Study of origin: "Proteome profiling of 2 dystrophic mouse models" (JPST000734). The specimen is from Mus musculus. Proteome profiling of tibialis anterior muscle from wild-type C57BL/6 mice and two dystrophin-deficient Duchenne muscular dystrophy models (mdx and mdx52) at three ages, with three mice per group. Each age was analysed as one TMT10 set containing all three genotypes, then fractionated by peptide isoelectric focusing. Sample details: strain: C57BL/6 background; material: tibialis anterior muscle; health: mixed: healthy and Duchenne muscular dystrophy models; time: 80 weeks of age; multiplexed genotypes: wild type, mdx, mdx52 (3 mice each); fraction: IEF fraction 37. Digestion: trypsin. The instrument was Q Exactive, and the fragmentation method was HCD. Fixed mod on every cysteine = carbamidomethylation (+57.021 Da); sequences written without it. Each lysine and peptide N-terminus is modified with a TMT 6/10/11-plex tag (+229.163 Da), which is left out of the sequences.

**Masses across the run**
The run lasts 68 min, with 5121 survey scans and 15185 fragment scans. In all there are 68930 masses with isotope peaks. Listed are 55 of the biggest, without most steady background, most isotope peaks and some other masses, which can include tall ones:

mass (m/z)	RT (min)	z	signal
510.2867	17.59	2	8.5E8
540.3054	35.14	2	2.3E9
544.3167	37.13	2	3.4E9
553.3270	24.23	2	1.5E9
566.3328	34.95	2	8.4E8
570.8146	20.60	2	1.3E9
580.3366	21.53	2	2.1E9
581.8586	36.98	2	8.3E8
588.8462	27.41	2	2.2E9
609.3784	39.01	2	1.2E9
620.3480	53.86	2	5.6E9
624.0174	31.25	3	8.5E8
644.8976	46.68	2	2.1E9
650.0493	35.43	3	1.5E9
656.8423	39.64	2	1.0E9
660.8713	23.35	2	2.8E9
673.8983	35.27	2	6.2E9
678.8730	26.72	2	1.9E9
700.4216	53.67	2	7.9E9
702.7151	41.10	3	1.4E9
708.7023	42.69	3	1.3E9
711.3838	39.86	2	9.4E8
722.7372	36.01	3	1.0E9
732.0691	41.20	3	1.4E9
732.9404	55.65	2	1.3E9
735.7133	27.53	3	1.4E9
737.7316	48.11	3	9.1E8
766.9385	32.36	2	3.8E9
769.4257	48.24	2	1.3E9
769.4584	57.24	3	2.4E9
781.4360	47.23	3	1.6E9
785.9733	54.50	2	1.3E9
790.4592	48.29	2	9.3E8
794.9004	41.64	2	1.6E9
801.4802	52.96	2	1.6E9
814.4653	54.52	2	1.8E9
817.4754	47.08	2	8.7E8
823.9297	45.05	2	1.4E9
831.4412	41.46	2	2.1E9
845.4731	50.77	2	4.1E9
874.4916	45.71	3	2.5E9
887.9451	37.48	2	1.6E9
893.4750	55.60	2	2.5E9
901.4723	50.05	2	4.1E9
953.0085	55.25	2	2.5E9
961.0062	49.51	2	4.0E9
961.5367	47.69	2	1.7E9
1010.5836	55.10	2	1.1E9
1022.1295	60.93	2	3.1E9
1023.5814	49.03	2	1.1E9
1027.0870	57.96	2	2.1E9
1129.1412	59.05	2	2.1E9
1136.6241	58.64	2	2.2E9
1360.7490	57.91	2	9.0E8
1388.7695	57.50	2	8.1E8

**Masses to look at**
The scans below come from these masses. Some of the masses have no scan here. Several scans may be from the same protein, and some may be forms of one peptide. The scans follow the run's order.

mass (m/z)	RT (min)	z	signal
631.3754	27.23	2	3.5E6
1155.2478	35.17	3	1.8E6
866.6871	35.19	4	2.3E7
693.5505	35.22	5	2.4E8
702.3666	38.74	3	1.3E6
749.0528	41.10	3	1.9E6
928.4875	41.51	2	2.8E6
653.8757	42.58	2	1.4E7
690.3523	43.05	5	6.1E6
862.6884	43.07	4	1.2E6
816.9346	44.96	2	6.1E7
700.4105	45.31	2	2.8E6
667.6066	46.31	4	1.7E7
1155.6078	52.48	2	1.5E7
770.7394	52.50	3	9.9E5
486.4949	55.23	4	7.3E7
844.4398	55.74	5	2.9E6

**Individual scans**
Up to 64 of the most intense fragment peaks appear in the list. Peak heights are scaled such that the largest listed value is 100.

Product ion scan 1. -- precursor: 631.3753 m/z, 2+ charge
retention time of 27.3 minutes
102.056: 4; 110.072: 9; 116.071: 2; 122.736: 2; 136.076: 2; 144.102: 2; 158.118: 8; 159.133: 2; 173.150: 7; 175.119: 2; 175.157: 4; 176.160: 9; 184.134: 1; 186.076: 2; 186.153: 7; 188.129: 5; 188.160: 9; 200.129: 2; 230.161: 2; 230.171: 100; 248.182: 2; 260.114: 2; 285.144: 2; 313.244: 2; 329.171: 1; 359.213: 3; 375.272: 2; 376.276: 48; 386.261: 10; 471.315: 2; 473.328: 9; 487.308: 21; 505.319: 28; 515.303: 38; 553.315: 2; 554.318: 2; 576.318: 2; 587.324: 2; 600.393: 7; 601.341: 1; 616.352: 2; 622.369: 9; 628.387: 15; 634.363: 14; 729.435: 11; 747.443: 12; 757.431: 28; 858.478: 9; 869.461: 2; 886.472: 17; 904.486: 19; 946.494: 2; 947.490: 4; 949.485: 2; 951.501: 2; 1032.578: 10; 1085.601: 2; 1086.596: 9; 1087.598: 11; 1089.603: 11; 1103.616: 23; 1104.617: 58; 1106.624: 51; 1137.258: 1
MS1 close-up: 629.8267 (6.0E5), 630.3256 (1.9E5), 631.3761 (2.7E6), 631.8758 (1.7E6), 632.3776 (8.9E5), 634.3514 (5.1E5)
Interpretation: VEGIEEK
Estimated probability: 0.45
Close rivals: VGEIEEK - 0.30; something else - 0.25
The order of two neighbouring residues is in doubt.
Explained peaks (best match): 102.056 -> immonium E, 230.171 -> tag ion, 376.276 -> y1, 487.308 -> a3, 505.319 -> y2, 515.303 -> b3, 600.393 -> a4, 616.352 -> y3-H2O, 622.369 -> precursor-H2O 2+, 628.387 -> b4, 634.363 -> y3, 729.435 -> y4-H2O, 747.443 -> y4, 757.431 -> b5, 858.478 -> a6, 886.472 -> b6

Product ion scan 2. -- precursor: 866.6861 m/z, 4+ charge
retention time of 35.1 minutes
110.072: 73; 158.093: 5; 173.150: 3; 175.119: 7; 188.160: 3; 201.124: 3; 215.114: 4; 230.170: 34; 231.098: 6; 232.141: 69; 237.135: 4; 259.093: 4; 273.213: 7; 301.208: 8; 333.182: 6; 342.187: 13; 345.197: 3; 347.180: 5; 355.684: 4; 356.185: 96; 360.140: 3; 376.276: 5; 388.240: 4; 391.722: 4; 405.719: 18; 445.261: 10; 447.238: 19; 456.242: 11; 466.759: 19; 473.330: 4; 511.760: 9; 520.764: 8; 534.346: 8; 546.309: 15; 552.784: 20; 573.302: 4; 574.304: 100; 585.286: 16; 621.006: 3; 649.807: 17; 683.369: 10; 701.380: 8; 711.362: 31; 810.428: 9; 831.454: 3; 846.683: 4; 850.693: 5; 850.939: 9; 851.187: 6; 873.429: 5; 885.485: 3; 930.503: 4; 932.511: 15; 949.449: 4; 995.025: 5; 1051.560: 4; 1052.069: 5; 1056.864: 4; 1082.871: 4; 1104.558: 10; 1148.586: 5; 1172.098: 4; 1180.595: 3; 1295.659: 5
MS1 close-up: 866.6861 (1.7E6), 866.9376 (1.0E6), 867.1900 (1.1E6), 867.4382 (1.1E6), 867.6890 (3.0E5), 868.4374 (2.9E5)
Interpretation: ASGEHVTEEEIESLM(ox)KDGDKNNDGR
Estimated probability: 0.99
Explained peaks: 110.072 -> immonium H, 158.093 -> y1-NH3, 175.119 -> y1, 201.124 -> internal VT, 215.114 -> y2-NH3, 230.170 -> tag ion, 231.098 -> internal TE, 232.141 -> y2, 237.135 -> internal HV, 259.093 -> internal EE, 273.213 -> a1, 301.208 -> b1, 347.180 -> b5-H2O 2+, 356.185 -> b5 2+, 360.140 -> internal TEE, 388.240 -> b2, 405.719 -> b6 2+, 445.261 -> b3, 447.238 -> b7-H2O 2+, 456.242 -> b7 2+, 466.759 -> y6 2+, 511.760 -> b8-H2O 2+, 520.764 -> b8 2+, 546.309 -> a4, 552.784 -> y8 2+, 574.304 -> b4, 585.286 -> b9 2+, 649.807 -> b10 2+, 683.369 -> a5, 701.380 -> internal DKNN, 711.362 -> b5, 810.428 -> b6, 932.511 -> y6, 1104.558 -> y8, 1180.595 -> b17 2+

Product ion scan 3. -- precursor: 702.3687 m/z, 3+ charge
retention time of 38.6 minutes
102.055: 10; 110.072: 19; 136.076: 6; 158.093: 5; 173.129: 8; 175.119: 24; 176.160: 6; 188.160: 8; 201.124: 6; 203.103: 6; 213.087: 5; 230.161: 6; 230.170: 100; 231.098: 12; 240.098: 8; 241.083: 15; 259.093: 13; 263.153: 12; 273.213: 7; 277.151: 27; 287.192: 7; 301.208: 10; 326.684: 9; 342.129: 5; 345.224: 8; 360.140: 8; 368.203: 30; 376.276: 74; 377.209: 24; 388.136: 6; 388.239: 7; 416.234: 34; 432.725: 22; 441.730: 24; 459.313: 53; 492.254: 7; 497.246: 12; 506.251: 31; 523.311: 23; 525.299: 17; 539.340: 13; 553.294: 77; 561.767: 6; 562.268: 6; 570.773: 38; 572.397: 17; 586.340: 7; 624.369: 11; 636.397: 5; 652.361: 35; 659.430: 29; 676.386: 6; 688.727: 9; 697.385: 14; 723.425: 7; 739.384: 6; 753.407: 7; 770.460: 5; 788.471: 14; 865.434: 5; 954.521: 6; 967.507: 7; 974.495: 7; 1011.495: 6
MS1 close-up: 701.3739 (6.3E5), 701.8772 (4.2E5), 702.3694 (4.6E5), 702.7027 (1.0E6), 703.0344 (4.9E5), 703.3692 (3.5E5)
Interpretation: GEHVTEEEIESLM(ox)K
Estimated probability: 0.99
Explained peaks: 102.055 -> immonium E, 110.072 -> immonium H, 173.129 -> internal VT-CO, 201.124 -> internal VT, 203.103 -> internal TE-CO, 213.087 -> internal TE-H2O, 230.170 -> tag ion, 231.098 -> internal TE, 241.083 -> internal EE-H2O, 259.093 -> internal EE, 277.151 -> b3 2+, 287.192 -> b1, 326.684 -> b4 2+, 342.129 -> internal TEE-H2O, 360.140 -> internal TEE, 368.203 -> b5-H2O 2+, 376.276 -> y1, 377.209 -> b5 2+, 388.136 -> internal EEE, 388.239 -> a2, 416.234 -> b2, 432.725 -> b6-H2O 2+, 441.730 -> b6 2+, 459.313 -> y2-CH4SO, 497.246 -> b7-H2O 2+, 506.251 -> b7 2+, 523.311 -> y2, 525.299 -> a3, 553.294 -> b3, 561.767 -> b8-H2O 2+, 562.268 -> b8-H2O 2+ M+1, 570.773 -> b8 2+, 572.397 -> y3-CH4SO, 624.369 -> a4, 636.397 -> y3, 652.361 -> b4, 659.430 -> y4-CH4SO, 723.425 -> y4, 753.407 -> b5, 788.471 -> y5-CH4SO, 1011.495 -> b7

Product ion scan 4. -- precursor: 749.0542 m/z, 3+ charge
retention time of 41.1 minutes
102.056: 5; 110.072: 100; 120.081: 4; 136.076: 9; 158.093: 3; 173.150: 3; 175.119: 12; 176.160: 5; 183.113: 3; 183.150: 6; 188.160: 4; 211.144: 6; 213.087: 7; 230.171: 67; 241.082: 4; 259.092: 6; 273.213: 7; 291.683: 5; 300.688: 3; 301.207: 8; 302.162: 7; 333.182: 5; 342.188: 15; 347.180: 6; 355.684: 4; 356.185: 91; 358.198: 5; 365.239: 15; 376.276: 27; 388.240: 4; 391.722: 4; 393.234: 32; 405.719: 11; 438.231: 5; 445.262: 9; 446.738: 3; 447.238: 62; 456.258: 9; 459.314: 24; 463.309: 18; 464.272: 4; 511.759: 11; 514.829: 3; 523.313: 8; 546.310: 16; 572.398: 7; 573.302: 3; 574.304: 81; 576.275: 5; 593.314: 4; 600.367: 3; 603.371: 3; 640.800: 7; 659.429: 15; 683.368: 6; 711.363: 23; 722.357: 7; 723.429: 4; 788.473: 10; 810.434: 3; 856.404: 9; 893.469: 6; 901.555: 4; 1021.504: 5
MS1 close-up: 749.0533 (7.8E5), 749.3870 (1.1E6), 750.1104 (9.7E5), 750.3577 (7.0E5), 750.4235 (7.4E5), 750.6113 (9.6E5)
Against scan 3, the neutral mass is about 140.06 Da heavier. Recurring here: scan 3's y1, y2 and y4. Moved by the same mass, divided by the ion's charge: that scan's b5 to 893.469 (b7 here), b5 2+ to 447.238 (b7 2+ here), b6 2+ to 511.759 (b8 2+ here), b7 2+ to 576.275 (b9 2+ here), b8 2+ to 640.800 (b10 2+ here).
Interpretation: ASGEHVT(-h2o)EEEIESLM(ox)K
Estimated probability: 0.80
Close rivals: ASGEHVTE(-h2o)EEIESLM(ox)K - 0.05
Same sequence; the site is what is uncertain.
Explained peaks (best match): 102.056 -> immonium E, 110.072 -> immonium H, 183.113 -> internal VT(-h2o), 213.087 -> internal T(-h2o)E, 230.171 -> tag ion, 241.082 -> internal EE-H2O, 259.092 -> internal EE, 273.213 -> a1, 301.207 -> b1, 347.180 -> b5-H2O 2+, 356.185 -> b5 2+, 376.276 -> y1, 388.240 -> b2, 405.719 -> b6 2+, 438.231 -> b7-H2O 2+, 445.262 -> b3, 447.238 -> b7 2+, 459.314 -> y2-CH4SO, 511.759 -> b8 2+, 523.313 -> y2, 546.310 -> a4, 572.398 -> y3-CH4SO, 574.304 -> b4, 576.275 -> b9 2+, 640.800 -> b10 2+, 659.429 -> y4-CH4SO, 683.368 -> a5, 711.363 -> b5, 723.429 -> y4, 788.473 -> y5-CH4SO, 810.434 -> b6, 893.469 -> b7, 901.555 -> y6-CH4SO

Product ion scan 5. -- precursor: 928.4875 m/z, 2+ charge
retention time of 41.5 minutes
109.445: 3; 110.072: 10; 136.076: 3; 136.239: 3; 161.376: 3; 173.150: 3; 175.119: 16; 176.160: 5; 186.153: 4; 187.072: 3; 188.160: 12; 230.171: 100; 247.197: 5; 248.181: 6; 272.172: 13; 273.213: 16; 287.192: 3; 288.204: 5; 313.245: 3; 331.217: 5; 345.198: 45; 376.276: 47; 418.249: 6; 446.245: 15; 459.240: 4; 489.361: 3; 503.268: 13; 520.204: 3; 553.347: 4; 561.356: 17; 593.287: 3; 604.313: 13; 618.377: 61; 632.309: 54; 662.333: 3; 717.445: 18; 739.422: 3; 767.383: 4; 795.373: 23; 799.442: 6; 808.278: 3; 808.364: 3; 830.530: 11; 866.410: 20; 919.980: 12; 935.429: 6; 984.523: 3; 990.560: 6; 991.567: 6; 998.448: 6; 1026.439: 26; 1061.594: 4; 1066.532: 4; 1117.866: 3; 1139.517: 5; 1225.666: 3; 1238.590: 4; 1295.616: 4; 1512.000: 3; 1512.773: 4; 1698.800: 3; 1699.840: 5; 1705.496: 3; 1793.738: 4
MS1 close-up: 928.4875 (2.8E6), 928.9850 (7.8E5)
Interpretation: DTGEYACLVGGQK
Estimated probability: 0.99
Explained peaks: 136.076 -> immonium Y, 187.072 -> internal GE, 230.171 -> tag ion, 345.198 -> b1, 376.276 -> y1, 418.249 -> a2, 446.245 -> b2, 503.268 -> b3, 561.356 -> y3, 604.313 -> a4, 618.377 -> y4, 632.309 -> b4, 717.445 -> y5, 767.383 -> a5, 795.373 -> b5, 830.530 -> y6, 866.410 -> b6, 919.980 -> precursor-NH3 2+, 990.560 -> y7, 991.567 -> y7 M+1, 998.448 -> a7, 1026.439 -> b7, 1061.594 -> y8, 1139.517 -> b8, 1238.590 -> b9, 1295.616 -> b10

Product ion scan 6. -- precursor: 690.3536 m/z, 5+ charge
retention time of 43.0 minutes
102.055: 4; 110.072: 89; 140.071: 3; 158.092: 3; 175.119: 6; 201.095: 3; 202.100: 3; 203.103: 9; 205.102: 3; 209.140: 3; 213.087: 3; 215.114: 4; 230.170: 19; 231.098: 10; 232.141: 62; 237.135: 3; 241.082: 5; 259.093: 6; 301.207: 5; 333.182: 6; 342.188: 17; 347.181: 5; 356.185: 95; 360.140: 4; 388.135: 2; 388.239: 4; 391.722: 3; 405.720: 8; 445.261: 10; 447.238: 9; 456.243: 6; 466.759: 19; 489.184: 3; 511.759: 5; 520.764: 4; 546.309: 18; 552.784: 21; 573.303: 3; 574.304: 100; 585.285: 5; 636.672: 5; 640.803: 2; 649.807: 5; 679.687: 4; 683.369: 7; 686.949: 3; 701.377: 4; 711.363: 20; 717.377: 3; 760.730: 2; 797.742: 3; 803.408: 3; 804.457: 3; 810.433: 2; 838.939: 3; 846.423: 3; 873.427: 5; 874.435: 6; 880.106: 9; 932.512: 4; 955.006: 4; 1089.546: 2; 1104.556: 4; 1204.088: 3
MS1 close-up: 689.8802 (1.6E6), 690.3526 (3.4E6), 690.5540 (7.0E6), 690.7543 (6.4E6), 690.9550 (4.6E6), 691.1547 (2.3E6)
Compared with scan 2, the neutral mass is about 15.98 Da lighter. Shared peaks include scan 2's b9 2+, b10 2+, y1, y2, y6, y6 2+, y8 and y8 2+.
Interpretation: ASGEHVTEEEIESLMKDGDKNNDGR
Estimated probability: 0.99
Explained peaks: 102.055 -> immonium E, 110.072 -> immonium H, 158.092 -> y1-NH3, 175.119 -> y1, 203.103 -> internal TE-CO, 209.140 -> internal HV-CO, 213.087 -> internal TE-H2O, 215.114 -> y2-NH3, 230.170 -> tag ion, 231.098 -> internal TE, 232.141 -> y2, 237.135 -> internal HV, 241.082 -> internal EE-H2O, 259.093 -> internal EE, 301.207 -> b1, 347.181 -> b5-H2O 2+, 356.185 -> b5 2+, 360.140 -> internal TEE, 388.135 -> internal EEE, 388.239 -> b2, 405.720 -> b6 2+, 445.261 -> b3, 447.238 -> b7-H2O 2+, 456.243 -> b7 2+, 466.759 -> y6 2+, 489.184 -> internal TEEE, 511.759 -> b8-H2O 2+, 520.764 -> b8 2+, 546.309 -> a4, 552.784 -> y8 2+, 574.304 -> b4, 585.285 -> b9 2+, 636.672 -> y13 3+, 640.803 -> b10-H2O 2+, 649.807 -> b10 2+, 679.687 -> y14 3+, 683.369 -> a5, 686.949 -> precursor-NH3 5+, 701.377 -> internal DKNN, 711.363 -> b5, 717.377 -> y15 3+, 803.408 -> y17 3+, 810.433 -> b6, 846.423 -> y18 3+, 880.106 -> y19 3+, 932.512 -> y6, 1104.556 -> y8

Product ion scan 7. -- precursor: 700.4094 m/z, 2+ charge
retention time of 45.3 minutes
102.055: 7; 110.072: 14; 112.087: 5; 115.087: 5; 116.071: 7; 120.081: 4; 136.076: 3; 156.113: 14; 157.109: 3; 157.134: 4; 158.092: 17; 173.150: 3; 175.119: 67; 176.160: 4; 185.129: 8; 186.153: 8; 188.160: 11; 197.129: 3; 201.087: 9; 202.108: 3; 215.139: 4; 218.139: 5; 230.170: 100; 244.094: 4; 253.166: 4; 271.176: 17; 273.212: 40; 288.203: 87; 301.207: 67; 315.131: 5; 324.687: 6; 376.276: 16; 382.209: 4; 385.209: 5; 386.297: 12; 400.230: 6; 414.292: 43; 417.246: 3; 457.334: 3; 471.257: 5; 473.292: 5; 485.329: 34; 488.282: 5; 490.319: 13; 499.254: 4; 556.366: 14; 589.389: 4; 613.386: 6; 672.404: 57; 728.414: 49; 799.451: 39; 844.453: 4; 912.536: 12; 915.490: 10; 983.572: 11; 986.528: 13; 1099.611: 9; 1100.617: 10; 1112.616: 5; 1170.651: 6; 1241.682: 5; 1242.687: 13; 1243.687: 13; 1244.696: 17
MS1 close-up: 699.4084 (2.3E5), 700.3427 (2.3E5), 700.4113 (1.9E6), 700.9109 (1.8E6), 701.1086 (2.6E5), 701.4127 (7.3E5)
Interpretation: ALAAGDAIAEIR
Estimated probability: 0.99
Explained peaks: 102.055 -> immonium E, 112.087 -> immonium R-NH3, 157.109 -> y1-H2O, 157.134 -> internal LA-CO, 158.092 -> y1-NH3, 175.119 -> y1, 185.129 -> internal LA, 201.087 -> internal AE, 230.170 -> tag ion, 244.094 -> internal AGD, 271.176 -> y2-NH3, 273.212 -> a1, 288.203 -> y2, 301.207 -> b1, 315.131 -> internal AAGD, 385.209 -> internal AIAE, 386.297 -> a2, 414.292 -> b2, 417.246 -> y3, 457.334 -> a3, 471.257 -> y4-NH3, 485.329 -> b3, 488.282 -> y4, 556.366 -> b4, 613.386 -> b5, 672.404 -> y6, 728.414 -> b6, 799.451 -> b7, 844.453 -> y8, 912.536 -> b8, 915.490 -> y9, 983.572 -> b9, 986.528 -> y10, 1099.611 -> y11, 1100.617 -> y11 M+1, 1112.616 -> b10

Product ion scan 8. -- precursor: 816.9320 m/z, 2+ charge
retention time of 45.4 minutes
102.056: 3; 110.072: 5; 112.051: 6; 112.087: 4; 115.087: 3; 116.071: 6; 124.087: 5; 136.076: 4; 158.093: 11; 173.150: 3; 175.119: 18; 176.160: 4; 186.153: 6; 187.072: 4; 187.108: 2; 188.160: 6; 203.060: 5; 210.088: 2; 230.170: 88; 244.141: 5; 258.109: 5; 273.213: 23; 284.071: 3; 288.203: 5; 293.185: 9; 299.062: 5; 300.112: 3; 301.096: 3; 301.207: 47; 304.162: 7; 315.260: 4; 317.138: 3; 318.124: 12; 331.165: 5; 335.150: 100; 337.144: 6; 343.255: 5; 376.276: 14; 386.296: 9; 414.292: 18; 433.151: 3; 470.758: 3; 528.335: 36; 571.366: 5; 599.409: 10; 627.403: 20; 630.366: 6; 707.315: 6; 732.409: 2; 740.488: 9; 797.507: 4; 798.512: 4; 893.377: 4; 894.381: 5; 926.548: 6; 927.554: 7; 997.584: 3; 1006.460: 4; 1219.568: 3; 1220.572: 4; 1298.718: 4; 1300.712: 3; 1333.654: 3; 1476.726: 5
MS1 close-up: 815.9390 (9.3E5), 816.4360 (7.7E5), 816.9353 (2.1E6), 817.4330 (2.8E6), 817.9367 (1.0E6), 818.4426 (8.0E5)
Interpretation: AINVLGEASVDCR
Estimated probability: 0.99
Explained peaks: 102.056 -> immonium E, 112.087 -> immonium R-NH3, 158.093 -> y1-NH3, 175.119 -> y1, 187.072 -> internal GE, 187.108 -> internal SV, 230.170 -> tag ion, 258.109 -> internal GEA, 273.213 -> a1, 301.207 -> b1, 317.138 -> y2-H2O, 318.124 -> y2-NH3, 335.150 -> y2, 386.296 -> a2, 414.292 -> b2, 433.151 -> y3-NH3, 528.335 -> b3, 599.409 -> a4, 627.403 -> b4, 707.315 -> y6, 740.488 -> b5, 797.507 -> b6, 798.512 -> b6 M+1, 893.377 -> y8, 894.381 -> y8 M+1, 926.548 -> b7, 927.554 -> b7 M+1, 997.584 -> b8, 1006.460 -> y9, 1219.568 -> y11, 1220.572 -> y11 M+1, 1298.718 -> b11

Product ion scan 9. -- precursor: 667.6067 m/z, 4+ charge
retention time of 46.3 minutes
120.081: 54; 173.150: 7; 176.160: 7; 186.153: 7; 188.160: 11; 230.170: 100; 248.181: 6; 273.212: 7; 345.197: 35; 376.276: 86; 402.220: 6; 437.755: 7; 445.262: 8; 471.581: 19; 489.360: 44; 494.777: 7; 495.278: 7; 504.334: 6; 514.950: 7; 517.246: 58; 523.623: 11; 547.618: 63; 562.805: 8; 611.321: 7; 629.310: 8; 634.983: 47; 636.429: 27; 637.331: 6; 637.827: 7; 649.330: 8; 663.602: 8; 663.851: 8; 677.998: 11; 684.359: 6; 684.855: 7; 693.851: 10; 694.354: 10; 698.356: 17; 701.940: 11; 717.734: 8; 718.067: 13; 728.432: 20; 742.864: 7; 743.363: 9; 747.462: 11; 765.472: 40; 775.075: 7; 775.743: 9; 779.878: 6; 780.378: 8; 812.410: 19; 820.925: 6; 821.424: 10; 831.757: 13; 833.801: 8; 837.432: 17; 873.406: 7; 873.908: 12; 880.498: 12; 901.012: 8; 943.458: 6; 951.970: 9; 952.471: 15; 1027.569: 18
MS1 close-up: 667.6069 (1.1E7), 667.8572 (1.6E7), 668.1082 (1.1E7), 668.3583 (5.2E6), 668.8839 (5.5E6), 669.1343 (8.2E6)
Interpretation: DGDKNNDGRID(-h2o)FDEFLK
Estimated probability: 0.65
Close rivals: DGDKNND(-h2o)GRIDFDEFLK - 0.20; something else - 0.15
Same sequence; the site is what is uncertain.
Explained peaks (best match): 120.081 -> immonium F, 230.170 -> tag ion, 345.197 -> b1, 376.276 -> y1, 402.220 -> b2, 437.755 -> b4 2+, 489.360 -> y2, 494.777 -> b5 2+, 495.278 -> b5 2+ M+1, 517.246 -> b3, 547.618 -> b11 3+, 629.310 -> b8-NH3 2+, 634.983 -> b13 3+, 636.429 -> y3, 637.827 -> b8 2+, 677.998 -> b14 3+, 747.462 -> y4-H2O, 765.472 -> y4, 775.075 -> y16 3+, 812.410 -> b11-NH3 2+, 820.925 -> b11 2+, 821.424 -> b11 2+ M+1, 880.498 -> y5, 943.458 -> b13-NH3 2+, 951.970 -> b13 2+, 952.471 -> b13 2+ M+1, 1027.569 -> y6

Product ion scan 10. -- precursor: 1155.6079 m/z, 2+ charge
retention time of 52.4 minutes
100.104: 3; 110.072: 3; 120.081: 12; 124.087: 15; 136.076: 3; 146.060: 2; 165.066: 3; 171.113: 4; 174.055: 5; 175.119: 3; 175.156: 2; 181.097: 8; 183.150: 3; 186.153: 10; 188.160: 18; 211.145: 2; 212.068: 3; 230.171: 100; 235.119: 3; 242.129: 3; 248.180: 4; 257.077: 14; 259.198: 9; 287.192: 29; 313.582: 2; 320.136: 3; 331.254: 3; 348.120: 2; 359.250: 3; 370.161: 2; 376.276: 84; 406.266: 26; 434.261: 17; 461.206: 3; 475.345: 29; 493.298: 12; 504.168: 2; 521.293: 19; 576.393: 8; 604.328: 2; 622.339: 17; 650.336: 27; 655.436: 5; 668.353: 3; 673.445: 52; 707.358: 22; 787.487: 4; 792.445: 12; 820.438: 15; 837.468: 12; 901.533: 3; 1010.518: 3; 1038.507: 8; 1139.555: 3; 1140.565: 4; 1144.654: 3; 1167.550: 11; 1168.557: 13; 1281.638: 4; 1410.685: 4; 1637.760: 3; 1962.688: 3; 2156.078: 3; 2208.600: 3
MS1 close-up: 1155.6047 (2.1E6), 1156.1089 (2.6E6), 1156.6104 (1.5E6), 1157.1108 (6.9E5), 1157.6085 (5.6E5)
Interpretation: GFSEGLW(diox)EIENNPTVK
Estimated probability: 0.90
Explained peaks: 120.081 -> immonium F, 171.113 -> internal GL, 230.171 -> tag ion, 259.198 -> a1, 287.192 -> b1, 348.120 -> internal W(diox)E, 359.250 -> y1-NH3, 376.276 -> y1, 406.266 -> a2, 434.261 -> b2, 461.206 -> internal LW(diox)E, 475.345 -> y2, 493.298 -> a3, 521.293 -> b3, 576.393 -> y3, 622.339 -> a4, 650.336 -> b4, 655.436 -> y4-H2O, 673.445 -> y4, 707.358 -> b5, 787.487 -> y5, 792.445 -> a6, 820.438 -> b6, 901.533 -> y6, 1010.518 -> a7, 1038.507 -> b7, 1139.555 -> a8, 1140.565 -> a8 M+1, 1167.550 -> b8, 1168.557 -> b8 M+1, 1637.760 -> b12

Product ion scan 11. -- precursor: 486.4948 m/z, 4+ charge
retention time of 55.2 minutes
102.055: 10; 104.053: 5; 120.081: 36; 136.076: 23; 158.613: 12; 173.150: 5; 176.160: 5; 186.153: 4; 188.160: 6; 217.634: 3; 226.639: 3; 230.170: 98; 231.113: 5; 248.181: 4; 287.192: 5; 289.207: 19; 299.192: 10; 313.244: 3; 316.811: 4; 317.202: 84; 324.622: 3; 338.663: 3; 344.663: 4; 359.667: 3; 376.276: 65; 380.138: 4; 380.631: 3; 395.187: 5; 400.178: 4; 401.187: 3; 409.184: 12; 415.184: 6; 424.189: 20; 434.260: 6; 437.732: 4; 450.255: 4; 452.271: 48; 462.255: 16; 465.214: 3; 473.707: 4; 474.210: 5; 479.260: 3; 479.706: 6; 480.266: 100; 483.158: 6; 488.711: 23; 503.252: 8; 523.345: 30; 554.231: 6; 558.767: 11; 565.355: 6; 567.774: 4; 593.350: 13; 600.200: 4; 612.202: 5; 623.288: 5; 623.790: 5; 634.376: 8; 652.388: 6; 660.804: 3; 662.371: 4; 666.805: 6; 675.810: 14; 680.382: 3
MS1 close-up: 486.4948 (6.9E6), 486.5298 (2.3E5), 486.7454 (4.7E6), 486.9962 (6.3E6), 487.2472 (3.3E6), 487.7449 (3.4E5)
Interpretation: unidentified

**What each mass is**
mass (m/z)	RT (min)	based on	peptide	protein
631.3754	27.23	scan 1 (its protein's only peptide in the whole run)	VEGIEEK (only a guess)	Palm3, if the peptide is right (rests on one peptide)
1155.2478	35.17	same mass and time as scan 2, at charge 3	ASGEHVTEEEIESLM(ox)KDGDKNNDGR	Tnnc2
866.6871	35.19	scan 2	ASGEHVTEEEIESLM(ox)KDGDKNNDGR	Tnnc2
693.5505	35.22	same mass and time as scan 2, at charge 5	ASGEHVTEEEIESLM(ox)KDGDKNNDGR	Tnnc2
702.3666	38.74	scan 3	GEHVTEEEIESLM(ox)K	Tnnc2
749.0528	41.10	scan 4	ASGEHVT(-h2o)EEEIESLM(ox)K (site uncertain)	Tnnc2
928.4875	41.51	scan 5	DTGEYACLVGGQK	Obscn
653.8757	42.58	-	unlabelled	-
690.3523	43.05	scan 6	ASGEHVTEEEIESLMKDGDKNNDGR	Tnnc2
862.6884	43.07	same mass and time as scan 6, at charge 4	ASGEHVTEEEIESLMKDGDKNNDGR	Tnnc2
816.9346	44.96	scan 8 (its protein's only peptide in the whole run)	AINVLGEASVDCR	Mybph (rests on one peptide)
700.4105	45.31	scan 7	ALAAGDAIAEIR	Dusp23
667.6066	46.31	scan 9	DGDKNNDGRID(-h2o)FDEFLK (site uncertain)	Tnnc2
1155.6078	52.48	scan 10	GFSEGLW(diox)EIENNPTVK	Hdgf
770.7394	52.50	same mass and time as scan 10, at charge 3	GFSEGLW(diox)EIENNPTVK	Hdgf
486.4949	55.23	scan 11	unlabelled	-
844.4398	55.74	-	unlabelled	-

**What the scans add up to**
- Scans 2, 3, 4, 6 and 9: 4 peptides of Troponin C, skeletal muscle (Tnnc2, P20801). These scans cover residues 122-154 of its 160 residues.